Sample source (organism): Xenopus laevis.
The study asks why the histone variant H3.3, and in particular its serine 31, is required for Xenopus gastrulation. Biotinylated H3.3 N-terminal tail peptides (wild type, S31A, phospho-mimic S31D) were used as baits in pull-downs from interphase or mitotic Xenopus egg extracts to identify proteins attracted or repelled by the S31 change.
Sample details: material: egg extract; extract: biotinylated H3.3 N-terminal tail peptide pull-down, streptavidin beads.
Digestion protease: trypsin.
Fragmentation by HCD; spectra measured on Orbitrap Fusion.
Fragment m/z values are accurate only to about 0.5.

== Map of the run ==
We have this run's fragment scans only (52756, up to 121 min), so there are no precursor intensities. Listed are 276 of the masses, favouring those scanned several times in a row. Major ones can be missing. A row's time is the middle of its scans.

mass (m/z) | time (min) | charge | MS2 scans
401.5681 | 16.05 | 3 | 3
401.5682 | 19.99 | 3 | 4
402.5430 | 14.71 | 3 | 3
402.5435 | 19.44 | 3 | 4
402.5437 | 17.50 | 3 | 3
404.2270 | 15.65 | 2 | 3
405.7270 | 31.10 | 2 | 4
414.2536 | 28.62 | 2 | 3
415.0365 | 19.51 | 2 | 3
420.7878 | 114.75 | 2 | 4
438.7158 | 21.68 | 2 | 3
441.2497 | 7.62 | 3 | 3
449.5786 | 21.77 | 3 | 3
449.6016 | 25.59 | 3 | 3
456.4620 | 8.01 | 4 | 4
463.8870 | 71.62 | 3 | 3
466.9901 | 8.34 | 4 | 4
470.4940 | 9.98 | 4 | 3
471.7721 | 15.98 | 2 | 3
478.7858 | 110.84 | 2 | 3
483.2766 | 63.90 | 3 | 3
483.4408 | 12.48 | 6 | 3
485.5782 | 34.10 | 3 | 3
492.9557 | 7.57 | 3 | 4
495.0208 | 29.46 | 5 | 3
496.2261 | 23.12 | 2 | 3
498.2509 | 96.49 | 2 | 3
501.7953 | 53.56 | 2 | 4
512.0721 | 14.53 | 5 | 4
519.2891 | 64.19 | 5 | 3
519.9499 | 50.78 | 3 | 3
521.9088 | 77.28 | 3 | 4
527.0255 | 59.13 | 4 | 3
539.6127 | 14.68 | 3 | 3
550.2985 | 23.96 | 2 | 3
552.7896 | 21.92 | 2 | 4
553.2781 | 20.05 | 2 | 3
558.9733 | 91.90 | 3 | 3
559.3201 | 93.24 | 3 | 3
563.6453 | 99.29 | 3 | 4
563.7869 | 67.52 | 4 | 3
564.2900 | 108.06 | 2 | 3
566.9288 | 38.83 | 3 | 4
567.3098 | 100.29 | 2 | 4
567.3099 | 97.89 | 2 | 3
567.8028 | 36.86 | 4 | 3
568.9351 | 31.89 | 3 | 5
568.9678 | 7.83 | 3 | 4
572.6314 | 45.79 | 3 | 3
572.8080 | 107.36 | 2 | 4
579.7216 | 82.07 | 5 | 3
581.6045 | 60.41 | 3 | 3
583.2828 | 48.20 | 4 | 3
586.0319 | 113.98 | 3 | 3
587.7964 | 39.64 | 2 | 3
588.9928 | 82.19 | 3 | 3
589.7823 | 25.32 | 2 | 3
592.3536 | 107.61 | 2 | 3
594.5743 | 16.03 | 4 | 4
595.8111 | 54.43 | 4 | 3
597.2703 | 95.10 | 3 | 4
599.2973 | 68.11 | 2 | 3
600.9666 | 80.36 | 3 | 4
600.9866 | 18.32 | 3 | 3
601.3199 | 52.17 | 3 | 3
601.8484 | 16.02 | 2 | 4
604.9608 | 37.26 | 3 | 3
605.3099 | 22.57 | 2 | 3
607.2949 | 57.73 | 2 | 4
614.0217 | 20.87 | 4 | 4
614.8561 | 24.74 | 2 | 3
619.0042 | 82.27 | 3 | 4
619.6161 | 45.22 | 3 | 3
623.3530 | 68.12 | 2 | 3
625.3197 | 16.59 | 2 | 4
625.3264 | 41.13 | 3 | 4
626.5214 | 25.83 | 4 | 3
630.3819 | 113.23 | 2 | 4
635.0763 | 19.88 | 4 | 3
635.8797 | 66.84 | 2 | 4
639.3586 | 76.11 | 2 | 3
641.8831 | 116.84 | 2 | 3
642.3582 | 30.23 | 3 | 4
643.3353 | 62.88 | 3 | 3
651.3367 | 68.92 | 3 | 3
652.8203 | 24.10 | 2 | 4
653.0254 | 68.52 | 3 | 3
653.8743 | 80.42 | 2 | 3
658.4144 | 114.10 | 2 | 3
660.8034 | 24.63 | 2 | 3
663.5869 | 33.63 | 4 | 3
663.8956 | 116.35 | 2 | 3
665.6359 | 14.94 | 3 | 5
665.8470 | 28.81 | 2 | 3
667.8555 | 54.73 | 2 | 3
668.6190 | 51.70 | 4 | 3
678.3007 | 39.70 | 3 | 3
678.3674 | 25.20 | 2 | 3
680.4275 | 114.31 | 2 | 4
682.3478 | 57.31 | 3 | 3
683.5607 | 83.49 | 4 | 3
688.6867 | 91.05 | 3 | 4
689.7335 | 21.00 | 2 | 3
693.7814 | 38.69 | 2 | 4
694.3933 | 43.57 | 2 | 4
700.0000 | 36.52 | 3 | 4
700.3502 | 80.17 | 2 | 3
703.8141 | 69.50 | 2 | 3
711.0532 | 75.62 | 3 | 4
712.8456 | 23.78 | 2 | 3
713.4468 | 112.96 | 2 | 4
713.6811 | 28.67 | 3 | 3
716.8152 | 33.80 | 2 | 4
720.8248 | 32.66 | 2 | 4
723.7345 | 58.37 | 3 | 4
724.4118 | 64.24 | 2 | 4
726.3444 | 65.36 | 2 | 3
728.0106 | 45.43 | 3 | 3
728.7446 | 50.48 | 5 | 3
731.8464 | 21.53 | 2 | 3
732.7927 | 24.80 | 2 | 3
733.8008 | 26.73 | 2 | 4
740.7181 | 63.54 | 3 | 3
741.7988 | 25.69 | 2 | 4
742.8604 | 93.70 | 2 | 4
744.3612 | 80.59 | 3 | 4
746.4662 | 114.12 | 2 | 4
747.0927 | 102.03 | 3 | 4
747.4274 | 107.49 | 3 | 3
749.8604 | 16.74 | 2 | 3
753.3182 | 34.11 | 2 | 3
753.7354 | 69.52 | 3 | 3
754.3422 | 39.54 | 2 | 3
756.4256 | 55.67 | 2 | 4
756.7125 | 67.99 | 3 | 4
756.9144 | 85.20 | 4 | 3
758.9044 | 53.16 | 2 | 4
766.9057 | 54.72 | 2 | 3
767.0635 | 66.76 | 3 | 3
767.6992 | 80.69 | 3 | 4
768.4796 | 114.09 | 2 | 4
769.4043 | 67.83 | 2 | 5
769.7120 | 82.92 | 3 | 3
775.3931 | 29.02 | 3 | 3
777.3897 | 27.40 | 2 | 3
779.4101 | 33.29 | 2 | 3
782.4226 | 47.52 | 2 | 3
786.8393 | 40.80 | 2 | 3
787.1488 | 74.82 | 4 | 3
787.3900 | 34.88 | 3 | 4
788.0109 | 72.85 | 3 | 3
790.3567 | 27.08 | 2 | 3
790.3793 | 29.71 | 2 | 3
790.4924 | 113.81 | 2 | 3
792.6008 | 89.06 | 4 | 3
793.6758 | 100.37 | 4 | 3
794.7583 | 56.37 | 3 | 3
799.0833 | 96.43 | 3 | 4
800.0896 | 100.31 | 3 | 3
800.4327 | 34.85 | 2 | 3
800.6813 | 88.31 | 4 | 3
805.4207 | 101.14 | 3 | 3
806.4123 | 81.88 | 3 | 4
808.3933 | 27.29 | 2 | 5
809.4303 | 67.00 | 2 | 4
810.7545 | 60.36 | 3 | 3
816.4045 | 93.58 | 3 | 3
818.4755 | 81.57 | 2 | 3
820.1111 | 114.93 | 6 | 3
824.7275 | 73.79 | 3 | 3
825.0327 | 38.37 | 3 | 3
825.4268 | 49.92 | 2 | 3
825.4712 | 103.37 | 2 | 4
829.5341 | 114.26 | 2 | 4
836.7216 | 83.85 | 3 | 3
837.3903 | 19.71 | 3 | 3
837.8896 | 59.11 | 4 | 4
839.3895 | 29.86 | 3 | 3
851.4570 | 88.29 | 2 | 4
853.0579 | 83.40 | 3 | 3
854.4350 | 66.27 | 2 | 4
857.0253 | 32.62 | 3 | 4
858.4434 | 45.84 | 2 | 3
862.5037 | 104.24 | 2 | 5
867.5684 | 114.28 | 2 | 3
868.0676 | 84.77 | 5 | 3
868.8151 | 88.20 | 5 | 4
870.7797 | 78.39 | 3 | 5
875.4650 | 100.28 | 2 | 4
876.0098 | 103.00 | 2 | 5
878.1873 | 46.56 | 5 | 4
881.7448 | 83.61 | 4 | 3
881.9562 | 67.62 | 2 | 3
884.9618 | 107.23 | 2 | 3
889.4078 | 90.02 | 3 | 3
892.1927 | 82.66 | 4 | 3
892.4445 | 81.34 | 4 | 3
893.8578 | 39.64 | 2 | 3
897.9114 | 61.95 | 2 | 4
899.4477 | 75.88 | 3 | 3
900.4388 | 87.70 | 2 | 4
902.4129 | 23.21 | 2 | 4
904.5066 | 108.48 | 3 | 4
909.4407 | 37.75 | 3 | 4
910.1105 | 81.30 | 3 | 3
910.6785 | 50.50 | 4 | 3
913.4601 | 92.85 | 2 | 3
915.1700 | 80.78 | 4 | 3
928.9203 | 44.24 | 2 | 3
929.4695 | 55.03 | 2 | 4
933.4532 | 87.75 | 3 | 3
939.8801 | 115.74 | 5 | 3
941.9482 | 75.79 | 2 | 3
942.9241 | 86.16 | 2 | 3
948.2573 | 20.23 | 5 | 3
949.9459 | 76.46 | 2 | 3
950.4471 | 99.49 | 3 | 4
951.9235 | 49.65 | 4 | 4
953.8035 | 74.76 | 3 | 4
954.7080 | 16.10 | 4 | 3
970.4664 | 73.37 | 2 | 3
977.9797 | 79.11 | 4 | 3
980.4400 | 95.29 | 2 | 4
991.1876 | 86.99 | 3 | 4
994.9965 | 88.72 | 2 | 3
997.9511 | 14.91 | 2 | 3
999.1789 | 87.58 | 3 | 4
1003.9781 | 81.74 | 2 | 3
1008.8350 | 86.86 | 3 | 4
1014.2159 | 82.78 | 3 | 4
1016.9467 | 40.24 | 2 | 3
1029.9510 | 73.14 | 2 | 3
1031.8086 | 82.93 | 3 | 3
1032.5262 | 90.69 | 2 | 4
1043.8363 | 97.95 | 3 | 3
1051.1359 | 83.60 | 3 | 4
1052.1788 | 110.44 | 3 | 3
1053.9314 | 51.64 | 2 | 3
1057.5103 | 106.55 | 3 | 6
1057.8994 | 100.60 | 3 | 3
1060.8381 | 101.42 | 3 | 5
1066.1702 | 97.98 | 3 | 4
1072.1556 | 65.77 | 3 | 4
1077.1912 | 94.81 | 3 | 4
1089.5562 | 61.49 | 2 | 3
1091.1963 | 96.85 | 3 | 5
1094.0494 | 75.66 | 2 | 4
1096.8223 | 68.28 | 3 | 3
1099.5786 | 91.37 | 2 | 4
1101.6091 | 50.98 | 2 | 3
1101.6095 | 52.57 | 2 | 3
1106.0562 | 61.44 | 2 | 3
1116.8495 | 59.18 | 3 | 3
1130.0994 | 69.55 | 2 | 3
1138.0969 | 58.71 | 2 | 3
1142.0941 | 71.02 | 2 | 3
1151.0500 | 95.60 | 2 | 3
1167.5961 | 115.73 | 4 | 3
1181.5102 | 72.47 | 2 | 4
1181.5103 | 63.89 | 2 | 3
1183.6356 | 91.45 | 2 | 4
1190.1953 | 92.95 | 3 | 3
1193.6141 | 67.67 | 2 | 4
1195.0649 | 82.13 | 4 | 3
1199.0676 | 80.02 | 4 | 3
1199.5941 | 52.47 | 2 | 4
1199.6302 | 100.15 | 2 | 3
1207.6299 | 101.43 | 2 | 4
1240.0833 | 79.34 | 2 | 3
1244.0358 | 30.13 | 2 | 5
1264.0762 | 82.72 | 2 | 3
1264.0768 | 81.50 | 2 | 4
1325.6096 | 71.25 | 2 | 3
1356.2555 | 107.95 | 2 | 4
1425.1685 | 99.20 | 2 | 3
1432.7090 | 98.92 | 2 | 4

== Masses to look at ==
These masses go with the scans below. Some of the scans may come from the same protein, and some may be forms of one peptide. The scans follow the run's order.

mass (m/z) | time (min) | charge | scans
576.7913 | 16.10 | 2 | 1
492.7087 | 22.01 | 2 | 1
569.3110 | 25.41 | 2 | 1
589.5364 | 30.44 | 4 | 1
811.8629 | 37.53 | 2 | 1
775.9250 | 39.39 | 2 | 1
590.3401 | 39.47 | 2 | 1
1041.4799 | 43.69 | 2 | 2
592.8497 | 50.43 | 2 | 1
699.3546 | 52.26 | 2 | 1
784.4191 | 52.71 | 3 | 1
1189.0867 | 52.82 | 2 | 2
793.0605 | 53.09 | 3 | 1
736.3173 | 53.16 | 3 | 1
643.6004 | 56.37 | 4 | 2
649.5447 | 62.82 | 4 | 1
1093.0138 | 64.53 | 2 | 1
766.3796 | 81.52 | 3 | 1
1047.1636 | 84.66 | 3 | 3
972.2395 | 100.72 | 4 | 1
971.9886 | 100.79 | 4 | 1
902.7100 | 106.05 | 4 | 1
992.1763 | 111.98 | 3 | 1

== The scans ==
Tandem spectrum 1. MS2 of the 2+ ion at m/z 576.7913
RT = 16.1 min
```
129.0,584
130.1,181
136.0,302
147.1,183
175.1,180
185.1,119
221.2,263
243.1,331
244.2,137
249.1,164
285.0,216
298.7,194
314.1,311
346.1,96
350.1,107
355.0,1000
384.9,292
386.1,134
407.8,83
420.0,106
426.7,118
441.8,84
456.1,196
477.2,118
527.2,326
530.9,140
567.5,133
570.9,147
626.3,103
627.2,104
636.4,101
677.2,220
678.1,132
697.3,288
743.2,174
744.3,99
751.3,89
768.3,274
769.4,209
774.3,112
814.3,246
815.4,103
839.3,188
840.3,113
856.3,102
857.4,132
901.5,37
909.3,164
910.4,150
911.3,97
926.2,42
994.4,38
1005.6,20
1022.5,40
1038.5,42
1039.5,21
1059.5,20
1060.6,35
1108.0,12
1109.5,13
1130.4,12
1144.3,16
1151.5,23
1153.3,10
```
Proposed sequence: [+42.0106]-AEAAAAVSQHR 0.99
From: RING-type E3 ubiquitin transferase (rnf115.L, A0A974CB67)
Assignments: 175.1: y(1), 243.1: b(2), 314.1: b(3), 384.9: b(4) or y(7) 2+, 456.1: b(5), 527.2: y(4) or b(6), 626.3: y(5) or b(7), 697.3: y(6), 751.3: y(7)-NH3, 768.3: y(7), 839.3: y(8), 840.3: y(8) iso1, 1022.5: y(10)-NH3

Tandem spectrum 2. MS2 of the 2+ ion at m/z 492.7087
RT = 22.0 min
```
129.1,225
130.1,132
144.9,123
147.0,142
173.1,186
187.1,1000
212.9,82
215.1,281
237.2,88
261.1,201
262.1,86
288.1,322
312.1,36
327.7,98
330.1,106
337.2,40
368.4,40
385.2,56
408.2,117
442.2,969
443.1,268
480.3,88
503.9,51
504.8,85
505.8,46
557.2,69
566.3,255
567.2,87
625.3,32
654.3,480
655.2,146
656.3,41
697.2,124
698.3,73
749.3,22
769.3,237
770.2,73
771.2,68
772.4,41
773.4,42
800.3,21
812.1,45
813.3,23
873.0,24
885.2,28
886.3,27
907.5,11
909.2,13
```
Proposed sequence: DGDMSAFNK 0.99
From: Eukaryotic translation initiation factor 4E nuclear import factor 1 S homeolog isoform X1 (eif4enif1.S, A0A8J1LRY4)
Assignments: 129.1: y(1)-H2O, 144.9: a(2), 147.0: y(1), 173.1: b(2), 261.1: y(2), 288.1: b(3), 408.2: y(3), 566.3: y(5), 567.2: y(5) iso1, 697.2: y(6), 698.3: y(6) iso1

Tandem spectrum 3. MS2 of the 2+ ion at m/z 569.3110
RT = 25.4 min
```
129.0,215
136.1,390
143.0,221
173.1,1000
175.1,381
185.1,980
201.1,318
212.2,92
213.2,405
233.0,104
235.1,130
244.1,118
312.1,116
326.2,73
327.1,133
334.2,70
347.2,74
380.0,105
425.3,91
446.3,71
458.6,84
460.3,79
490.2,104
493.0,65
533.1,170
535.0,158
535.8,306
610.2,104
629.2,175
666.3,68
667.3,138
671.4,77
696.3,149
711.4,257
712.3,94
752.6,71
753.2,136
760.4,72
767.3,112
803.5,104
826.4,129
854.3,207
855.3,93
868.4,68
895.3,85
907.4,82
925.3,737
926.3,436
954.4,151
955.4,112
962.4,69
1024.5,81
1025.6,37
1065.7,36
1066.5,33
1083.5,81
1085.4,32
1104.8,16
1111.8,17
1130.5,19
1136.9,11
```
Proposed sequence: LVASAYSVAEK 0.99
From: 3'(2'),5'-bisphosphate nucleotidase 1 (XELAEV_18026242mg, A0A974CU04)
Assignments: 129.0: y(1)-H2O, 136.1: imm Y, 185.1: a(2), 213.2: b(2), 347.2: y(3), 446.3: y(4), 533.1: y(5), 696.3: y(6), 767.3: y(7), 854.3: y(8), 855.3: y(8) iso1, 907.4: y(9)-H2O, 925.3: y(9), 926.3: y(9) iso1, 1024.5: y(10), 1025.6: y(10) iso1

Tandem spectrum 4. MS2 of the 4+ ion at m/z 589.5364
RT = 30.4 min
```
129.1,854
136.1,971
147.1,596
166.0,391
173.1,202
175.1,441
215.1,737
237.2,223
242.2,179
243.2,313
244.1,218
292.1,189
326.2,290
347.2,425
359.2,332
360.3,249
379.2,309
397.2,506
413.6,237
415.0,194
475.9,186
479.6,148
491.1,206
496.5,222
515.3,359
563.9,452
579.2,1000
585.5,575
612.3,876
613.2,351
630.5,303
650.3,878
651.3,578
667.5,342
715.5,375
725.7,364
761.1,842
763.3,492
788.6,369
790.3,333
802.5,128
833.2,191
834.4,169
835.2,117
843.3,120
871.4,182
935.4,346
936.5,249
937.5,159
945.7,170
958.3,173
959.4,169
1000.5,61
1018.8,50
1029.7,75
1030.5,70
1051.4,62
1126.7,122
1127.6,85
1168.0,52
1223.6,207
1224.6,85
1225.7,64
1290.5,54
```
Proposed sequence: SSYQSIDHVDPPADQDKLPSR 0.90
From: Angiotensin 2 receptor associated protein L homeolog (agtrap.L, Q4V7T6)
Assignments: 136.1: imm Y, 147.1: a(2), 175.1: y(1) or b(2), 359.2: y(3), 515.3: y(9) 2+, 563.9: y(10) 2+, 612.3: y(11) 2+, 715.5: y(6), 763.3: b(7)-H2O, 843.3: y(7), 945.7: y(17) 2+, 958.3: y(8), 1029.7: y(9), 1126.7: y(10), 1127.6: y(10) iso1, 1223.6: y(11), 1224.6: y(11) iso1

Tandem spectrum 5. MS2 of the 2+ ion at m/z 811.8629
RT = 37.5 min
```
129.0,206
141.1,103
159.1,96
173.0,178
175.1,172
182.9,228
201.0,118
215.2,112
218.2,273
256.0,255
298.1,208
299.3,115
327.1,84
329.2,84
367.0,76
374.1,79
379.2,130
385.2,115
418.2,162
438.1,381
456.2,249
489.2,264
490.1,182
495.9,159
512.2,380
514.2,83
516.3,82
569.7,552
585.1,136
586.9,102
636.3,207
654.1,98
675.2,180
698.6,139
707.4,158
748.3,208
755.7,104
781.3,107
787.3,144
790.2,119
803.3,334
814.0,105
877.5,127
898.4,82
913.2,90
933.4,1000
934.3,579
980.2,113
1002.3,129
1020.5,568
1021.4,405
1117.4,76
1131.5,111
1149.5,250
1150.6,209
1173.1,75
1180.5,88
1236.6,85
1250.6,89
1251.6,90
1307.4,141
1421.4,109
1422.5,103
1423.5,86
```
Proposed sequence: EADGTESPEAFAAEAK 0.99
From: Staphylococcal nuclease domain-containing protein (snd1.L, A0A8J0ULR2)
Assignments: 129.0: y(1)-H2O, 173.0: a(2), 201.0: b(2), 218.2: y(2), 298.1: b(3)-H2O, 329.2: y(3)-H2O, 418.2: y(4), 456.2: b(5)-H2O, 489.2: y(5), 585.1: b(6)-H2O, 636.3: y(6), 707.4: y(7), 787.3: b(8), 933.4: y(9), 934.3: y(9) iso1, 1020.5: y(10), 1021.4: y(10) iso1, 1117.4: b(11)-NH3, 1149.5: y(11), 1150.6: y(11) iso1, 1250.6: y(12)

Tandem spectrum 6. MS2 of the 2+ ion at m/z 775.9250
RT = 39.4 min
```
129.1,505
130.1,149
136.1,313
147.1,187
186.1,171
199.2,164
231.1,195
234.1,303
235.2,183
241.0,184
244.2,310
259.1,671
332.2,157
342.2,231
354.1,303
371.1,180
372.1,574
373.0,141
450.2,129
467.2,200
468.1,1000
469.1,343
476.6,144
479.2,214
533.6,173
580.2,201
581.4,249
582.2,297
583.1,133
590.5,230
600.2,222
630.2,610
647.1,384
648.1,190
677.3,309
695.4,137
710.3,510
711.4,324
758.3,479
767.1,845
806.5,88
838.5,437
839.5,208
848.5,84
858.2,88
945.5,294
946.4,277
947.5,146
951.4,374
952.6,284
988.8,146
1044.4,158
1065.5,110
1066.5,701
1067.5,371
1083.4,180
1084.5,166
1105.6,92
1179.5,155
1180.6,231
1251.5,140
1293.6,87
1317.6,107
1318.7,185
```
Proposed sequence: EELLDIKELPHSK 0.99
From: Eukaryotic translation initiation factor 4E nuclear import factor 1 S homeolog isoform X1 (eif4enif1.S, A0A8J1LRY4)
Assignments: 129.1: y(1)-H2O, 147.1: y(1), 231.1: a(2), 234.1: y(2), 241.0: b(2)-H2O, 259.1: b(2), 371.1: y(3), 372.1: b(3), 373.0: b(3) iso1, 450.2: y(4)-H2O, 467.2: b(4)-H2O, 468.1: y(4), 469.1: y(4) iso1, 581.4: y(5), 582.2: b(5)-H2O, 583.1: b(5)-H2O iso1, 590.5: y(10) 2+, 600.2: b(5), 647.1: y(11) 2+, 695.4: b(6)-H2O, 710.3: y(6), 767.1: precursor-H2O 2+, 838.5: y(7), 839.5: y(7) iso1, 951.4: y(8), 952.6: y(8) iso1, 1065.5: b(9)-H2O, 1066.5: y(9), 1067.5: y(9) iso1, 1083.4: b(9), 1179.5: y(10), 1180.6: b(10), 1317.6: b(11)

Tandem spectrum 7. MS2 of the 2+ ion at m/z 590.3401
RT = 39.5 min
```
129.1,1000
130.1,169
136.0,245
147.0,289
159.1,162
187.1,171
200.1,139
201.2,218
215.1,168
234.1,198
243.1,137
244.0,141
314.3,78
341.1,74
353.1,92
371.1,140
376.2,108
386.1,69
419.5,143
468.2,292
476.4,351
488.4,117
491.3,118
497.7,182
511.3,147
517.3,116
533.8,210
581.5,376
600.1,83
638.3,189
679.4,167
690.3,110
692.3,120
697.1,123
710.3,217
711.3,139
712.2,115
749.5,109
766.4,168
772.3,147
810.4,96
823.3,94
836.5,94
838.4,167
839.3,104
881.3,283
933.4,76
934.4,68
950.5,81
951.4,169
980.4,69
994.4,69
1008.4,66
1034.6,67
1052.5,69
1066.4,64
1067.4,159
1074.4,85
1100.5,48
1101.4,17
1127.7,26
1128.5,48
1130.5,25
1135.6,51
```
Compared with scan 6, this peptide measures about 371.17 Da lighter. Shared peaks include scan 6's y(1), y(2), y(3), y(4), y(6), y(7) and y(8).
Proposed sequence: LDIKELPHSK 0.99
From: Eukaryotic translation initiation factor 4E nuclear import factor 1 S homeolog isoform X1 (eif4enif1.S, A0A8J1LRY4)
Assignments: 129.1: y(1)-H2O, 147.0: y(1), 201.2: a(2), 234.1: y(2), 314.3: a(3), 353.1: y(3)-H2O, 371.1: y(3), 468.2: y(4), 476.4: y(8) 2+, 517.3: b(9) 2+, 533.8: y(9) 2+, 581.5: precursor-H2O 2+, 692.3: y(6)-H2O, 710.3: y(6), 838.4: y(7), 839.3: y(7) iso1, 933.4: y(8)-H2O, 951.4: y(8)

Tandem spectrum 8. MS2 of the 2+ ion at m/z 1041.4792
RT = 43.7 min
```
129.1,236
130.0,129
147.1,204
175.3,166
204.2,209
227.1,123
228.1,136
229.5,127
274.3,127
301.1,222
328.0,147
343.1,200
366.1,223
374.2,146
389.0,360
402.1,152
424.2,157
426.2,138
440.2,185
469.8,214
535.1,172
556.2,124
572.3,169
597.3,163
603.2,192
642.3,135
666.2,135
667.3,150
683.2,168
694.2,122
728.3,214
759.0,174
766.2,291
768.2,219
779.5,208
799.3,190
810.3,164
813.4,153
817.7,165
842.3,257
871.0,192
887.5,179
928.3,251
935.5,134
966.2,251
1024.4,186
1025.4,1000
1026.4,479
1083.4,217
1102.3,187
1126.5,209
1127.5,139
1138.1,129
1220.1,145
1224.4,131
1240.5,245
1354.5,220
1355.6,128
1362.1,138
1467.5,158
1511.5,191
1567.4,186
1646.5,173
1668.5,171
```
Proposed sequence: IGGDATGGVNNTPDFNYGGQK 0.99
From: a variant or close relative of KH-type splicing regulatory protein S homeolog isoform X1 (khsrp.S, A0A8J0U2Y3)
Assignments: 147.1: y(1), 228.1: b(3), 343.1: b(4), 389.0: y(4), 535.1: y(5)-NH3, 572.3: b(7), 666.2: y(6), 728.3: b(9), 813.4: y(7), 842.3: b(10), 928.3: y(8), 1025.4: y(9), 1026.4: y(9) iso1, 1126.5: y(10), 1127.5: y(10) iso1, 1240.5: y(11), 1354.5: y(12), 1355.6: y(12) iso1

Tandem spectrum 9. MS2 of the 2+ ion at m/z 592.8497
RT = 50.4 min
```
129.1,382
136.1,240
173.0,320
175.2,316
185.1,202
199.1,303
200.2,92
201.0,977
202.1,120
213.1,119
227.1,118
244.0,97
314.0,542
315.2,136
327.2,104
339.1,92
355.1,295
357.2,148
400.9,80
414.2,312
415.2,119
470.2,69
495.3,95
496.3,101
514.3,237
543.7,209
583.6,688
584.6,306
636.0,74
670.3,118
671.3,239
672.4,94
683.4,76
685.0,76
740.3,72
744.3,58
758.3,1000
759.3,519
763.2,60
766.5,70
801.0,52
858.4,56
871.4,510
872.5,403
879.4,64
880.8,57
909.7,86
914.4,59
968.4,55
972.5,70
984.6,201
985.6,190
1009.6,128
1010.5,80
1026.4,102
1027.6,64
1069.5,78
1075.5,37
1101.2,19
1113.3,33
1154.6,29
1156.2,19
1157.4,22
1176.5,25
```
Proposed sequence: AELISSAVGPLK 0.99
From: DNA polymerase alpha catalytic subunit (pola1, Q9DE46)
Assignments: 129.1: y(1)-H2O, 173.0: a(2), 201.0: b(2), 314.0: b(3), 327.2: y(7)-H2O 2+, 339.1: y(3)-H2O, 357.2: y(3), 414.2: y(4), 415.2: y(4) iso1, 495.3: y(5)-H2O, 496.3: b(5)-H2O or y(5)-NH3, 514.3: b(5), 583.6: precursor-H2O 2+, 671.3: y(7), 740.3: y(8)-H2O, 758.3: y(8), 759.3: y(8) iso1, 871.4: y(9), 984.6: y(10)

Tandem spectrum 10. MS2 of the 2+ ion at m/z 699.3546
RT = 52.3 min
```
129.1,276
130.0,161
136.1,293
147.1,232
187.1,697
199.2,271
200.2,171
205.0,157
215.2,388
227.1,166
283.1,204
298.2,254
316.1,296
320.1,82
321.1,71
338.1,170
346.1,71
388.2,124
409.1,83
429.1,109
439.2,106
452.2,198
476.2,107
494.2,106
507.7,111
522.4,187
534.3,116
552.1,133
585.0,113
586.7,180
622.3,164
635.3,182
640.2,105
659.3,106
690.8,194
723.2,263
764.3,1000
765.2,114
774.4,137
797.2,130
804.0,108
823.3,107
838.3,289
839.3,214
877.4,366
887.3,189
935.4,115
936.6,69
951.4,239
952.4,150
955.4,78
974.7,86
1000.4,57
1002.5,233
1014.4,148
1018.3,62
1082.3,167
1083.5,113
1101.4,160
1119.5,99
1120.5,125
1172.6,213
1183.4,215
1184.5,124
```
Proposed sequence: TLTMIDTGIGM[+15.9949]TK 0.99
From: Heat shock cognate protein HSP 90-beta (hsp90ab1, Q6AZV1)
Assignments: 129.1: y(1)-H2O, 147.1: y(1), 187.1: a(2), 215.2: b(2), 298.2: b(3)-H2O, 316.1: b(3), 429.1: b(4)-H2O, 452.2: y(4), 476.2: y(9) 2+, 622.3: y(6), 723.2: y(7), 838.3: y(8), 951.4: y(9), 952.4: y(9) iso1, 1082.3: y(10), 1083.5: y(10) iso1, 1183.4: y(11), 1184.5: y(11) iso1

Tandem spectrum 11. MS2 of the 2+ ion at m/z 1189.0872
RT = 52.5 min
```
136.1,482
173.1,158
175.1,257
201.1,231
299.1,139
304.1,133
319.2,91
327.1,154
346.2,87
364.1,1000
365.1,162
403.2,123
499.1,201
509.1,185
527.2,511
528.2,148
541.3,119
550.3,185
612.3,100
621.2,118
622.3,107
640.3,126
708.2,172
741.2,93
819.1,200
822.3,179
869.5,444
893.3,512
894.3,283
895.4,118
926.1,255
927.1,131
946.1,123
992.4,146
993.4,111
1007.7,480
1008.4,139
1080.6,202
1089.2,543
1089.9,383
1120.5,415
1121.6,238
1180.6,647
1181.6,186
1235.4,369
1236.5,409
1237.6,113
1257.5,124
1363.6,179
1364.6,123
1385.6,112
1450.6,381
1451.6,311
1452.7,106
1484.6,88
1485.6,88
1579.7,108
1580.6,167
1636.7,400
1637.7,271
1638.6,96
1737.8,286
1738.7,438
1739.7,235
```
Proposed sequence: SIYYITGESKDQVANSAFVER 0.99
From: Heat shock cognate protein HSP 90-beta (hsp90ab1, Q6AZV1)
Assignments: 136.1: imm Y, 173.1: a(2), 175.1: y(1), 201.1: b(2), 304.1: y(2), 346.2: b(3)-H2O, 364.1: b(3), 365.1: b(3) iso1, 403.2: y(3), 499.1: a(4), 509.1: b(4)-H2O, 527.2: b(4), 528.2: b(4) iso1, 550.3: y(4), 612.3: a(5), 621.2: y(5), 640.3: b(5), 708.2: y(6), 741.2: b(6), 819.1: y(15) 2+, 822.3: y(7), 869.5: y(16) 2+, 893.3: y(8), 894.3: y(8) iso1, 926.1: y(17) 2+, 992.4: y(9), 993.4: y(9) iso1, 1007.7: y(18) 2+, 1089.2: y(19) 2+, 1120.5: y(10), 1121.6: y(10) iso1, 1235.4: y(11), 1257.5: b(11), 1363.6: y(12), 1364.6: y(12) iso1, 1385.6: b(12), 1450.6: y(13), 1451.6: y(13) iso1, 1484.6: b(13), 1485.6: b(13) iso1, 1579.7: y(14), 1636.7: y(15), 1637.7: y(15) iso1, 1737.8: y(16), 1738.7: b(16)-H2O, 1739.7: b(16)-H2O iso1

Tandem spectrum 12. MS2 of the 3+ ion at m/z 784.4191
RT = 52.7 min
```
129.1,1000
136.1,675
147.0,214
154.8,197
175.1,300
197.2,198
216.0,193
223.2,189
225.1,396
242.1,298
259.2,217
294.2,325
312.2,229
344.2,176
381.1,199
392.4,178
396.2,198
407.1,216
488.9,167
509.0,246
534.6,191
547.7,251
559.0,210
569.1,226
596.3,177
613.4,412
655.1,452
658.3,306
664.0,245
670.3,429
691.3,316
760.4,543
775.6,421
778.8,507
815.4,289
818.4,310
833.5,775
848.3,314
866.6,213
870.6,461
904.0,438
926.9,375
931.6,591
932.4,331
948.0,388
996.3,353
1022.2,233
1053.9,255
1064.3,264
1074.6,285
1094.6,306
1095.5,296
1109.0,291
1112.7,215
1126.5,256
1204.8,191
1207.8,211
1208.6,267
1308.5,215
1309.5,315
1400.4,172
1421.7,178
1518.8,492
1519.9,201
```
Proposed sequence: HSQFIGYPITLYLEKEREK 0.99
From: Heat shock cognate protein HSP 90-beta (hsp90ab1, Q6AZV1)
Assignments: 129.1: y(1)-H2O, 136.1: imm Y, 147.0: y(1), 197.2: a(2), 225.1: b(2), 259.2: y(2)-NH3, 547.7: y(8) 2+, 596.3: b(5)-NH3, 613.4: b(5), 655.1: y(10) 2+, 670.3: b(6), 760.4: y(12) 2+, 778.8: precursor-H2O 3+, 815.4: b(7)-H2O, 818.4: y(6), 833.5: b(7), 926.9: y(15) 2+, 931.6: y(7), 932.4: y(7) iso1, 1064.3: y(17) 2+, 1094.6: y(8), 1126.5: b(10)-H2O, 1207.8: y(9), 1308.5: y(10), 1421.7: y(11), 1518.8: y(12), 1519.9: y(12) iso1

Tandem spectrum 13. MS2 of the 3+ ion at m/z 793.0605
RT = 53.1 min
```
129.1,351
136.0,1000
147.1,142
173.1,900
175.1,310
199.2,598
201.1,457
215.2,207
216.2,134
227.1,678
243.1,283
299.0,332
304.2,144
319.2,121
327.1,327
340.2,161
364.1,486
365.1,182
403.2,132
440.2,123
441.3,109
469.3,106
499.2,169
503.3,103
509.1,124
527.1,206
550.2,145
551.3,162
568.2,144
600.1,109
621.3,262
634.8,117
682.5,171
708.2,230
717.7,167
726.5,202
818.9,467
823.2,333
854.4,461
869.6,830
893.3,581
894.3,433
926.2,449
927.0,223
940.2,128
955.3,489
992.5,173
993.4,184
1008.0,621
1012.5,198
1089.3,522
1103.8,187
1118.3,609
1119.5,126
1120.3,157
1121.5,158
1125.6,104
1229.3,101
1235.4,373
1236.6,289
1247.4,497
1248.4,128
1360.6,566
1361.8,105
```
The same neutral mass as scan 11, in a different charge state. Recurring here: scan 11's y(5), y(6), y(8), y(9), y(15) 2+, y(16) 2+, y(17) 2+ and y(19) 2+.
Proposed sequence: SIYYITGESKDQVANSAFVER 0.99
From: Heat shock cognate protein HSP 90-beta (hsp90ab1, Q6AZV1)
Assignments: 136.0: imm Y, 173.1: a(2), 175.1: y(1), 201.1: b(2), 304.2: y(2), 364.1: b(3), 403.2: y(3), 499.2: a(4), 509.1: b(4)-H2O, 527.1: b(4), 550.2: y(4), 621.3: y(5), 682.5: y(12) 2+, 708.2: y(6), 818.9: y(15) 2+, 869.6: y(16) 2+, 893.3: y(8), 926.2: y(17) 2+, 992.5: y(9), 1089.3: y(19) 2+

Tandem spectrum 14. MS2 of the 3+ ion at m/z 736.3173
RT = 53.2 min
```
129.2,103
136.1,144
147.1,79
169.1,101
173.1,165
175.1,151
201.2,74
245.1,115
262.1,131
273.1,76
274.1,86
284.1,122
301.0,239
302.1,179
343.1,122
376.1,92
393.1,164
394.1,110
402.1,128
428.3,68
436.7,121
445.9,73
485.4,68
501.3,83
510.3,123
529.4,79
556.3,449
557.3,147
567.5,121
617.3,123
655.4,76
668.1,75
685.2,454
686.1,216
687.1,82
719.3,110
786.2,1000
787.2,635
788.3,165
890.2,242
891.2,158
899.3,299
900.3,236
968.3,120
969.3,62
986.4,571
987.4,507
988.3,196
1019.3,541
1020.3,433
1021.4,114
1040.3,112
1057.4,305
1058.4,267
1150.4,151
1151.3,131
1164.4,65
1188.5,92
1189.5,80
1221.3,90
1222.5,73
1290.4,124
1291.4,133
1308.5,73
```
Proposed sequence: YHTSQTGDEMASLTEYMSR 0.99
From: a variant or close relative of Heat shock cognate protein HSP 90-beta (hsp90ab1, Q6AZV1)
Assignments: 175.1: y(1), 245.1: b(4) 2+ or y(2)-NH3, 262.1: y(2), 273.1: a(2), 301.0: b(2), 343.1: y(5) 2+, 376.1: y(3)-NH3, 393.1: y(3), 402.1: b(3), 445.9: b(8) 2+, 501.3: b(9)-H2O 2+, 510.3: b(9) 2+, 529.4: y(9) 2+, 556.3: y(4), 557.3: y(4) iso1, 617.3: b(5), 668.1: y(5)-NH3, 685.2: y(5), 686.1: y(5) iso1, 786.2: y(6), 787.2: y(6) iso1, 890.2: b(8), 891.2: b(8) iso1, 899.3: y(7), 968.3: y(8)-H2O, 986.4: y(8), 1019.3: b(9), 1020.3: b(9) iso1, 1040.3: y(9)-NH3, 1057.4: y(9), 1150.4: b(10), 1151.3: b(10) iso1, 1188.5: y(10), 1189.5: y(10) iso1, 1221.3: b(11), 1290.4: b(12)-H2O, 1291.4: b(12)-NH3, 1308.5: b(12)

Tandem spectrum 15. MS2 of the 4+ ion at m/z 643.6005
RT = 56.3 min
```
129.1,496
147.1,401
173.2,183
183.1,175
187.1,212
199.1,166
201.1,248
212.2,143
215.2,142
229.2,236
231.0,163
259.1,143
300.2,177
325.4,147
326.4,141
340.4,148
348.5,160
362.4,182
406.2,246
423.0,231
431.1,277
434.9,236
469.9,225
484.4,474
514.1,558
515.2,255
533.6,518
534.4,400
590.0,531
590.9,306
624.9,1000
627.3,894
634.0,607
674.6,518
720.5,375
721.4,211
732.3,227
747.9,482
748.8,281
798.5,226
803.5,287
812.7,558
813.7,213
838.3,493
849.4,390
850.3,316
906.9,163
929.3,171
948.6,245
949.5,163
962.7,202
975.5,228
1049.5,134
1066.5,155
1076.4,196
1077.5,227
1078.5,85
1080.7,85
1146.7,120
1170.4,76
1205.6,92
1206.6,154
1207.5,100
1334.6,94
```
Proposed sequence: LRESTHSGVVLSVEEVEAGFKGLK 0.99
From: Eukaryotic translation initiation factor 4E nuclear import factor 1 S homeolog isoform X1 (eif4enif1.S, A0A8J1LRY4)
Assignments: 129.1: y(1)-H2O, 147.1: y(1), 300.2: y(3)-NH3, 325.4: y(6) 2+, 406.2: b(7) 2+, 434.9: b(8) 2+, 484.4: b(9) 2+, 533.6: b(10) 2+, 624.9: b(12)-H2O 2+, 634.0: b(12) 2+, 674.6: b(13)-H2O 2+, 720.5: y(7), 721.4: y(7) iso1, 747.9: b(14) 2+, 812.7: b(15) 2+, 849.4: y(8), 948.6: y(9), 1049.5: b(10)-NH3, 1066.5: b(10), 1077.5: y(10), 1078.5: y(10) iso1, 1206.6: y(11), 1207.5: y(11) iso1

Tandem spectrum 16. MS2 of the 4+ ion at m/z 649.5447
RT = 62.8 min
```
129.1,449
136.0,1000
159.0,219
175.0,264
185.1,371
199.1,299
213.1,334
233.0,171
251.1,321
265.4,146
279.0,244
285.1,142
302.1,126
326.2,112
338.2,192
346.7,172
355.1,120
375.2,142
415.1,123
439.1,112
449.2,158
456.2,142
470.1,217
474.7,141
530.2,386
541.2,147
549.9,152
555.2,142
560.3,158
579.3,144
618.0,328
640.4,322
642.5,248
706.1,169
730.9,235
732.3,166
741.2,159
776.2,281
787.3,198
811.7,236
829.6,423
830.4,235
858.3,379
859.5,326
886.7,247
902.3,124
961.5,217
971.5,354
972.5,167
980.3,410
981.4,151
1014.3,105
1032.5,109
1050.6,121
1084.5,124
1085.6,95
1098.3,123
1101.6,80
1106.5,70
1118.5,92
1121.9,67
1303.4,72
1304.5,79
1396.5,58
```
Proposed sequence: YDSDGVWDPEKWHSSLYPNSGR 0.90
From: Eukaryotic translation initiation factor 4E nuclear import factor 1 S homeolog isoform X1 (eif4enif1.S, A0A8J1LRY4)
Assignments: 136.0: imm Y, 159.0: imm W, 175.0: y(1), 251.1: a(2), 279.0: b(2), 302.1: y(3)-NH3, 338.2: a(3), 415.1: y(4)-H2O, 530.2: y(5), 730.9: b(12)-H2O 2+, 811.7: y(21) 3+, 829.6: y(14) 2+, 980.3: y(9), 981.4: y(9) iso1, 1106.5: y(19)-H2O 2+, 1303.4: y(11)

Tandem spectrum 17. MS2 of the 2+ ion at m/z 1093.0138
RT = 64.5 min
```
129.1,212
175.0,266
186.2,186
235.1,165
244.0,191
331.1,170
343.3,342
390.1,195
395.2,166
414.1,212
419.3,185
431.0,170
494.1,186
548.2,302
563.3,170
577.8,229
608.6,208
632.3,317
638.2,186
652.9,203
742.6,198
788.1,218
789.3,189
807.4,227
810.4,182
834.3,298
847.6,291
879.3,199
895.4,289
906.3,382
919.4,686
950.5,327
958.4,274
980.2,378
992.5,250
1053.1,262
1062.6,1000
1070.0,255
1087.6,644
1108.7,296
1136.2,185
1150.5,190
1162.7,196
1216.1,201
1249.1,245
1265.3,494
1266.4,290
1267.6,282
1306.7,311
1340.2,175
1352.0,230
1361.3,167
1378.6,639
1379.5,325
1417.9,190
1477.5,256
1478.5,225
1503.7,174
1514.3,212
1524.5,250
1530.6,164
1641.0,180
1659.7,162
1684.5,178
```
Proposed sequence: AGDTISYVICQDGSNLSASQR 0.99
From: DNA polymerase alpha catalytic subunit (pola1, Q9DE46)
Assignments: 129.1: b(2), 175.0: y(1), 244.0: b(3), 390.1: y(3), 548.2: y(5), 807.4: b(8), 919.4: y(9), 1265.3: y(12), 1378.6: y(13), 1379.5: y(13) iso1, 1477.5: y(14), 1478.5: y(14) iso1, 1524.5: b(15)

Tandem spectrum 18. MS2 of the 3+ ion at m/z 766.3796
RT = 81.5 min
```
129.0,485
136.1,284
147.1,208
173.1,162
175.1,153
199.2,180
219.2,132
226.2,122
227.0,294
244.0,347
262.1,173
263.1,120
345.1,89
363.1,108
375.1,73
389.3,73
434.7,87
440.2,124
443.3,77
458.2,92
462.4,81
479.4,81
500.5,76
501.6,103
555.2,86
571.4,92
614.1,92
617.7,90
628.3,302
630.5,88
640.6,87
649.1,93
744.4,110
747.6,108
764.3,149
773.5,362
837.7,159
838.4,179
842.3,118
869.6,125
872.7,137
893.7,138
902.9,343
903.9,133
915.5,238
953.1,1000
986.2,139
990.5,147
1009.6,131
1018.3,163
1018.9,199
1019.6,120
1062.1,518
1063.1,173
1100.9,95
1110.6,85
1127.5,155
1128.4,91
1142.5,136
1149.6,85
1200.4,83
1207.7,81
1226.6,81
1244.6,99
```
Proposed sequence: SSSMTEEYRVPDGMVGLIIGR 0.99
From: KH-type splicing regulatory protein S homeolog isoform X1 (khsrp.S, A0A8J0U2Y3)
Assignments: 136.1: imm Y, 147.1: a(2), 173.1: y(3) 2+, 175.1: y(1) or b(2), 244.0: b(3)-H2O, 262.1: b(3), 345.1: y(3), 375.1: b(4)-H2O, 440.2: y(4)-H2O, 571.4: y(5), 614.1: y(12) 2+, 628.3: y(6), 773.5: y(14) 2+, 838.4: y(15) 2+, 902.9: y(16) 2+, 915.5: y(9) or b(8), 953.1: y(17) 2+, 1018.9: y(18) 2+, 1062.1: y(19) 2+ or b(20) 2+, 1127.5: y(11), 1128.4: y(11) iso1, 1226.6: y(12)

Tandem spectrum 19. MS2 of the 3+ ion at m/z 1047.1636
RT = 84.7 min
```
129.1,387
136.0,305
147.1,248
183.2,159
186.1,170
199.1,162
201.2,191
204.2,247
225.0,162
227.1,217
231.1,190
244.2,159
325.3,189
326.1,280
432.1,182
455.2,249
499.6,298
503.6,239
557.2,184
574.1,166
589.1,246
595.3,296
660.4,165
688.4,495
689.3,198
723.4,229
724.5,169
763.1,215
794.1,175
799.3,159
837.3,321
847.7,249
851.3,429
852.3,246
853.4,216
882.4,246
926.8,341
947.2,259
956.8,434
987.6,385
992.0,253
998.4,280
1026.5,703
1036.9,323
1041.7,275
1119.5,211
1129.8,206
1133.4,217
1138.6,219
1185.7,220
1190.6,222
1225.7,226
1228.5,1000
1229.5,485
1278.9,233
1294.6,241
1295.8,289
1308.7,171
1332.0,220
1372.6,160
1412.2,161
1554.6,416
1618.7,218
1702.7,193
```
Proposed sequence: RGFEVVYM[+15.9949]TEPIDEYCVQQLKEFDGK 0.90
From: Heat shock cognate protein HSP 90-beta (hsp90ab1, Q6AZV1)
Assignments: 129.1: a(1) or y(1)-H2O, 136.0: imm Y, 147.1: y(1), 186.1: a(2) or y(2)-H2O, 204.2: y(2), 499.6: b(8) 2+, 589.1: b(5), 595.3: y(5), 660.4: a(6), 688.4: b(6), 689.3: b(6) iso1, 723.4: y(6), 794.1: y(13) 2+, 851.3: y(14) 2+ or b(7), 956.8: y(16) 2+, 998.4: b(8), 1228.5: b(10), 1229.5: b(10) iso1, 1294.6: y(11)

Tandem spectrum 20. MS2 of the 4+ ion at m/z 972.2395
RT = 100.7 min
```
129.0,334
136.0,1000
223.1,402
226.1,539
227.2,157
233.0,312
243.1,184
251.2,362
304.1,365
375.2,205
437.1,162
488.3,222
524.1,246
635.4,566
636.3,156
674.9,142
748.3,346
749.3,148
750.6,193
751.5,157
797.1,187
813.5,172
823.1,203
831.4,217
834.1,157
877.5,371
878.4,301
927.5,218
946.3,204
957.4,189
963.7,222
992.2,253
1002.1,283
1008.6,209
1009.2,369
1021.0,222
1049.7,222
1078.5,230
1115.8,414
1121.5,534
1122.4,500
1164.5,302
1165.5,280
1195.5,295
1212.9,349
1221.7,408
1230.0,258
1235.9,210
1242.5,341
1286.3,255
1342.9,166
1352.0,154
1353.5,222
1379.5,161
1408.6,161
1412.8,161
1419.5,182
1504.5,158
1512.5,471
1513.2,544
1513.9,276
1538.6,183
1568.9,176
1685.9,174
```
Proposed sequence: YSADSPQLPQDLKGETFSHVFGTNTSSLELFLLSR picked at isotope +1 0.30; alternatively YSADSPQLPQDLKGETFSHVFGTN[+0.9840]TSSLELFLLSR 0.10; alternatively another sequence or form 0.60
From: DNA polymerase alpha catalytic subunit (pola1, Q9DE46), if the peptide is right
Assignments for the first candidate: 136.0: imm Y, 223.1: a(2), 233.0: b(2)-H2O, 251.2: b(2), 304.1: b(3)-H2O, 375.2: y(3), 437.1: b(4), 488.3: y(4), 524.1: b(5), 635.4: y(5), 636.3: y(5) iso1, 748.3: y(6), 877.5: y(7), 1008.6: y(27) 3+, 1121.5: y(30) 3+, 1164.5: y(10), 1165.5: y(10) iso1, 1221.7: y(22) 2+, 1352.0: b(25)-H2O 2+, 1379.5: y(12), 1504.5: b(28) 2+, 1512.5: y(27) 2+, 1568.9: y(28) 2+

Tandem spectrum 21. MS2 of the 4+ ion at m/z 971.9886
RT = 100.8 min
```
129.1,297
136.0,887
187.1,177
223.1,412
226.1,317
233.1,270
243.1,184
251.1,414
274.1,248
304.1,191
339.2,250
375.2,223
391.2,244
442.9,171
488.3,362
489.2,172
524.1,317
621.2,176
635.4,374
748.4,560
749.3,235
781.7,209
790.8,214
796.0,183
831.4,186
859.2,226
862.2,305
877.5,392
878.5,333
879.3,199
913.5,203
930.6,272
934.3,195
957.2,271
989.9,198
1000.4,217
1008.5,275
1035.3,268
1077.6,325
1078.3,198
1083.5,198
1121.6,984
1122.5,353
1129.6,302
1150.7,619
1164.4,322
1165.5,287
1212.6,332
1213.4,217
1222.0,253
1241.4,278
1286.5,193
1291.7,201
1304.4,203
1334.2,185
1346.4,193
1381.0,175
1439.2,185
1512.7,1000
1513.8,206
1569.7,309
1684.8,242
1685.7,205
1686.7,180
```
Proposed sequence: YSADSPQLPQDLKGETFSHVFGTNTSSLELFLLSR 0.99
From: DNA polymerase alpha catalytic subunit (pola1, Q9DE46)
Assignments: 136.0: imm Y, 223.1: a(2), 233.1: b(2)-H2O, 251.1: b(2), 304.1: b(3)-H2O, 375.2: y(3), 488.3: y(4), 524.1: b(5), 621.2: b(6), 635.4: y(5), 748.4: y(6), 796.0: y(21) 3+, 862.2: b(8), 877.5: y(7), 930.6: b(17)-H2O 2+, 1008.5: y(27) 3+, 1077.6: y(9), 1078.3: y(19) 2+, 1121.6: y(30) 3+, 1150.7: y(31) 3+, 1164.4: y(10), 1165.5: y(10) iso1, 1212.6: y(33) 3+ or y(22)-H2O 2+, 1222.0: y(22) 2+, 1241.4: y(34) 3+, 1439.2: b(27)-H2O 2+, 1512.7: y(27) 2+, 1569.7: b(29) 2+, 1684.8: y(15), 1685.7: y(15) iso1

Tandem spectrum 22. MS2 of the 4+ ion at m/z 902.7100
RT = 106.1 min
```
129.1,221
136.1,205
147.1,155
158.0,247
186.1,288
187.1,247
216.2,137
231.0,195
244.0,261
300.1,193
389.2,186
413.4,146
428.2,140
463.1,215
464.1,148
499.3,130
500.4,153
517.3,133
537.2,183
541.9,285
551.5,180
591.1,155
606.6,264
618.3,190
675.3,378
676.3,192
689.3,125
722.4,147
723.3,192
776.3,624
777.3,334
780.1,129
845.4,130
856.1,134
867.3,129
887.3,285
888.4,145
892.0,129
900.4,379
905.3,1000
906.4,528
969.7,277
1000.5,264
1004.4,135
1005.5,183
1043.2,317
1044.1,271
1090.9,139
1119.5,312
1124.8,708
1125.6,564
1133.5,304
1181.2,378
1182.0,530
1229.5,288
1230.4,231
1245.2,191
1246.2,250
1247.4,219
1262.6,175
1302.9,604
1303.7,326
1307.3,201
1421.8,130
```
Proposed sequence: NANYKPVLVTEITDELHFYIQDVETGTQLEK 0.99
From: Staphylococcal nuclease domain-containing protein (snd1.L, A0A8J0ULR2)
Assignments: 136.1: imm Y, 147.1: y(1), 158.0: a(2), 300.1: b(3), 389.2: y(3), 463.1: b(4), 500.4: b(9) 2+, 517.3: y(4), 591.1: b(5), 618.3: y(5), 675.3: y(6), 676.3: y(6) iso1, 722.4: b(13) 2+ or y(18) 3+, 776.3: y(7), 777.3: y(7) iso1, 887.3: y(8)-H2O, 892.0: b(16)-H2O 2+, 900.4: b(8), 905.3: y(8), 906.4: y(8) iso1, 969.7: b(17) 2+, 1004.4: y(9), 1043.2: b(18) 2+, 1119.5: y(10), 1124.8: b(19) 2+, 1133.5: y(19) 2+, 1181.2: b(20) 2+, 1229.5: b(11) or y(11)-H2O, 1245.2: b(21) 2+, 1302.9: b(22) 2+

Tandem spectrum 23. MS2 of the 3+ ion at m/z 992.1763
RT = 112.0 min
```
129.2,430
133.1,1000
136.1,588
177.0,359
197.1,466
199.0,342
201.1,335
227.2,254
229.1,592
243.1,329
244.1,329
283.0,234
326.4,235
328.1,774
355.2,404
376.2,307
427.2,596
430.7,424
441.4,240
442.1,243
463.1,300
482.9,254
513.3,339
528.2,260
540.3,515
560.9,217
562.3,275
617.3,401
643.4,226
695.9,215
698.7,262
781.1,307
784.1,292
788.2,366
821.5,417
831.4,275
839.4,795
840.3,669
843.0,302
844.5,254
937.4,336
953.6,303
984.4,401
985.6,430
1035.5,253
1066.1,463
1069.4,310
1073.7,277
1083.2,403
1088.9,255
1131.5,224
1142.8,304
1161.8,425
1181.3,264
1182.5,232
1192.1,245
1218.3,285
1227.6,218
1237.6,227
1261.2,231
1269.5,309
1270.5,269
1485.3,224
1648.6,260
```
Proposed sequence: DLVVLLFETALLSSGFSLDDPQTHSNR 0.99
From: Heat shock cognate protein HSP 90-beta (hsp90ab1, Q6AZV1)
Assignments: 201.1: a(2), 229.1: b(2), 328.1: b(3), 376.2: y(3), 427.2: b(4), 513.3: y(4), 540.3: b(5), 781.1: y(14) 2+, 839.4: y(7), 937.4: y(17) 2+, 953.6: b(18) 2+, 1069.4: y(9), 1161.8: y(21) 2+, 1181.3: b(22) 2+, 1182.5: y(10), 1218.3: y(22) 2+, 1269.5: y(11), 1270.5: y(11) iso1

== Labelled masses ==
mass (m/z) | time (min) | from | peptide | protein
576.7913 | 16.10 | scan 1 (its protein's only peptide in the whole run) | [+42.0106]-AEAAAAVSQHR | rnf115.L (rests on one peptide)
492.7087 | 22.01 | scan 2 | DGDMSAFNK | eif4enif1.S
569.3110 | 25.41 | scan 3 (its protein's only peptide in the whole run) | LVASAYSVAEK | 3'(2'),5'-bisphosphate nucleotidase 1 (A0A974CU04) (rests on one peptide)
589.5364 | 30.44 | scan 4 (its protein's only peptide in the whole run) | SSYQSIDHVDPPADQDKLPSR | agtrap.L (rests on one peptide)
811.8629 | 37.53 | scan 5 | EADGTESPEAFAAEAK | snd1.L
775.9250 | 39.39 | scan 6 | EELLDIKELPHSK | eif4enif1.S
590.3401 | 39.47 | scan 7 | LDIKELPHSK | eif4enif1.S
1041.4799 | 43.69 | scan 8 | IGGDATGGVNNTPDFNYGGQK | a variant or close relative of khsrp.S
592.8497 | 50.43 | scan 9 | AELISSAVGPLK | pola1
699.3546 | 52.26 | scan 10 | TLTMIDTGIGM[+15.9949]TK | hsp90ab1
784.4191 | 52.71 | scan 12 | HSQFIGYPITLYLEKEREK | hsp90ab1
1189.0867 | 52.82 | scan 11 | SIYYITGESKDQVANSAFVER | hsp90ab1
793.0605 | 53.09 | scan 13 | SIYYITGESKDQVANSAFVER | hsp90ab1
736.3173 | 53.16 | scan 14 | YHTSQTGDEMASLTEYMSR | a variant or close relative of hsp90ab1
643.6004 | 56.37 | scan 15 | LRESTHSGVVLSVEEVEAGFKGLK | eif4enif1.S
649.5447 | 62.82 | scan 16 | YDSDGVWDPEKWHSSLYPNSGR | eif4enif1.S
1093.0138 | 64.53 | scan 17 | AGDTISYVICQDGSNLSASQR | pola1
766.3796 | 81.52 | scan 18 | SSSMTEEYRVPDGMVGLIIGR | khsrp.S
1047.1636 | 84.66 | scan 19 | RGFEVVYM[+15.9949]TEPIDEYCVQQLKEFDGK | hsp90ab1
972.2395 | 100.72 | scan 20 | YSADSPQLPQDLKGETFSHVFGTNTSSLELFLLSR picked at isotope +1 (only a guess) | pola1, if the peptide is right
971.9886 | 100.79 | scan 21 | YSADSPQLPQDLKGETFSHVFGTNTSSLELFLLSR | pola1
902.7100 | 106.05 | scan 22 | NANYKPVLVTEITDELHFYIQDVETGTQLEK | snd1.L
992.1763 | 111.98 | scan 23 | DLVVLLFETALLSSGFSLDDPQTHSNR | hsp90ab1

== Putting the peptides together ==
- Scans 2, 6, 7, 15 and 16: 5 peptides of Eukaryotic translation initiation factor 4E nuclear import factor 1 S homeolog isoform X1 (eif4enif1.S, A0A8J1LRY4). These scans cover residues 61-73, 83-104, 447-470 and 502-510 of its 983 residues.
- Scans 5 and 22: 2 peptides of Staphylococcal nuclease domain-containing protein (snd1.L, A0A8J0ULR2). These scans cover residues 230-245 and 676-706 of its 907 residues.
- Scans 8 and 18: 2 peptides of KH-type splicing regulatory protein S homeolog isoform X1 (khsrp.S, A0A8J0U2Y3) or of its close relatives.
- Scans 9, 17 and 21: 3 peptides of DNA polymerase alpha catalytic subunit (pola1, Q9DE46). These scans cover residues 227-238, 457-491 and 1167-1187 of its 1458 residues. Scan 20 may belong here too.
- Scans 10, 11, 12, 13, 14, 19 and 23: 6 peptides of Heat shock cognate protein HSP 90-beta (hsp90ab1, Q6AZV1) or of its close relatives.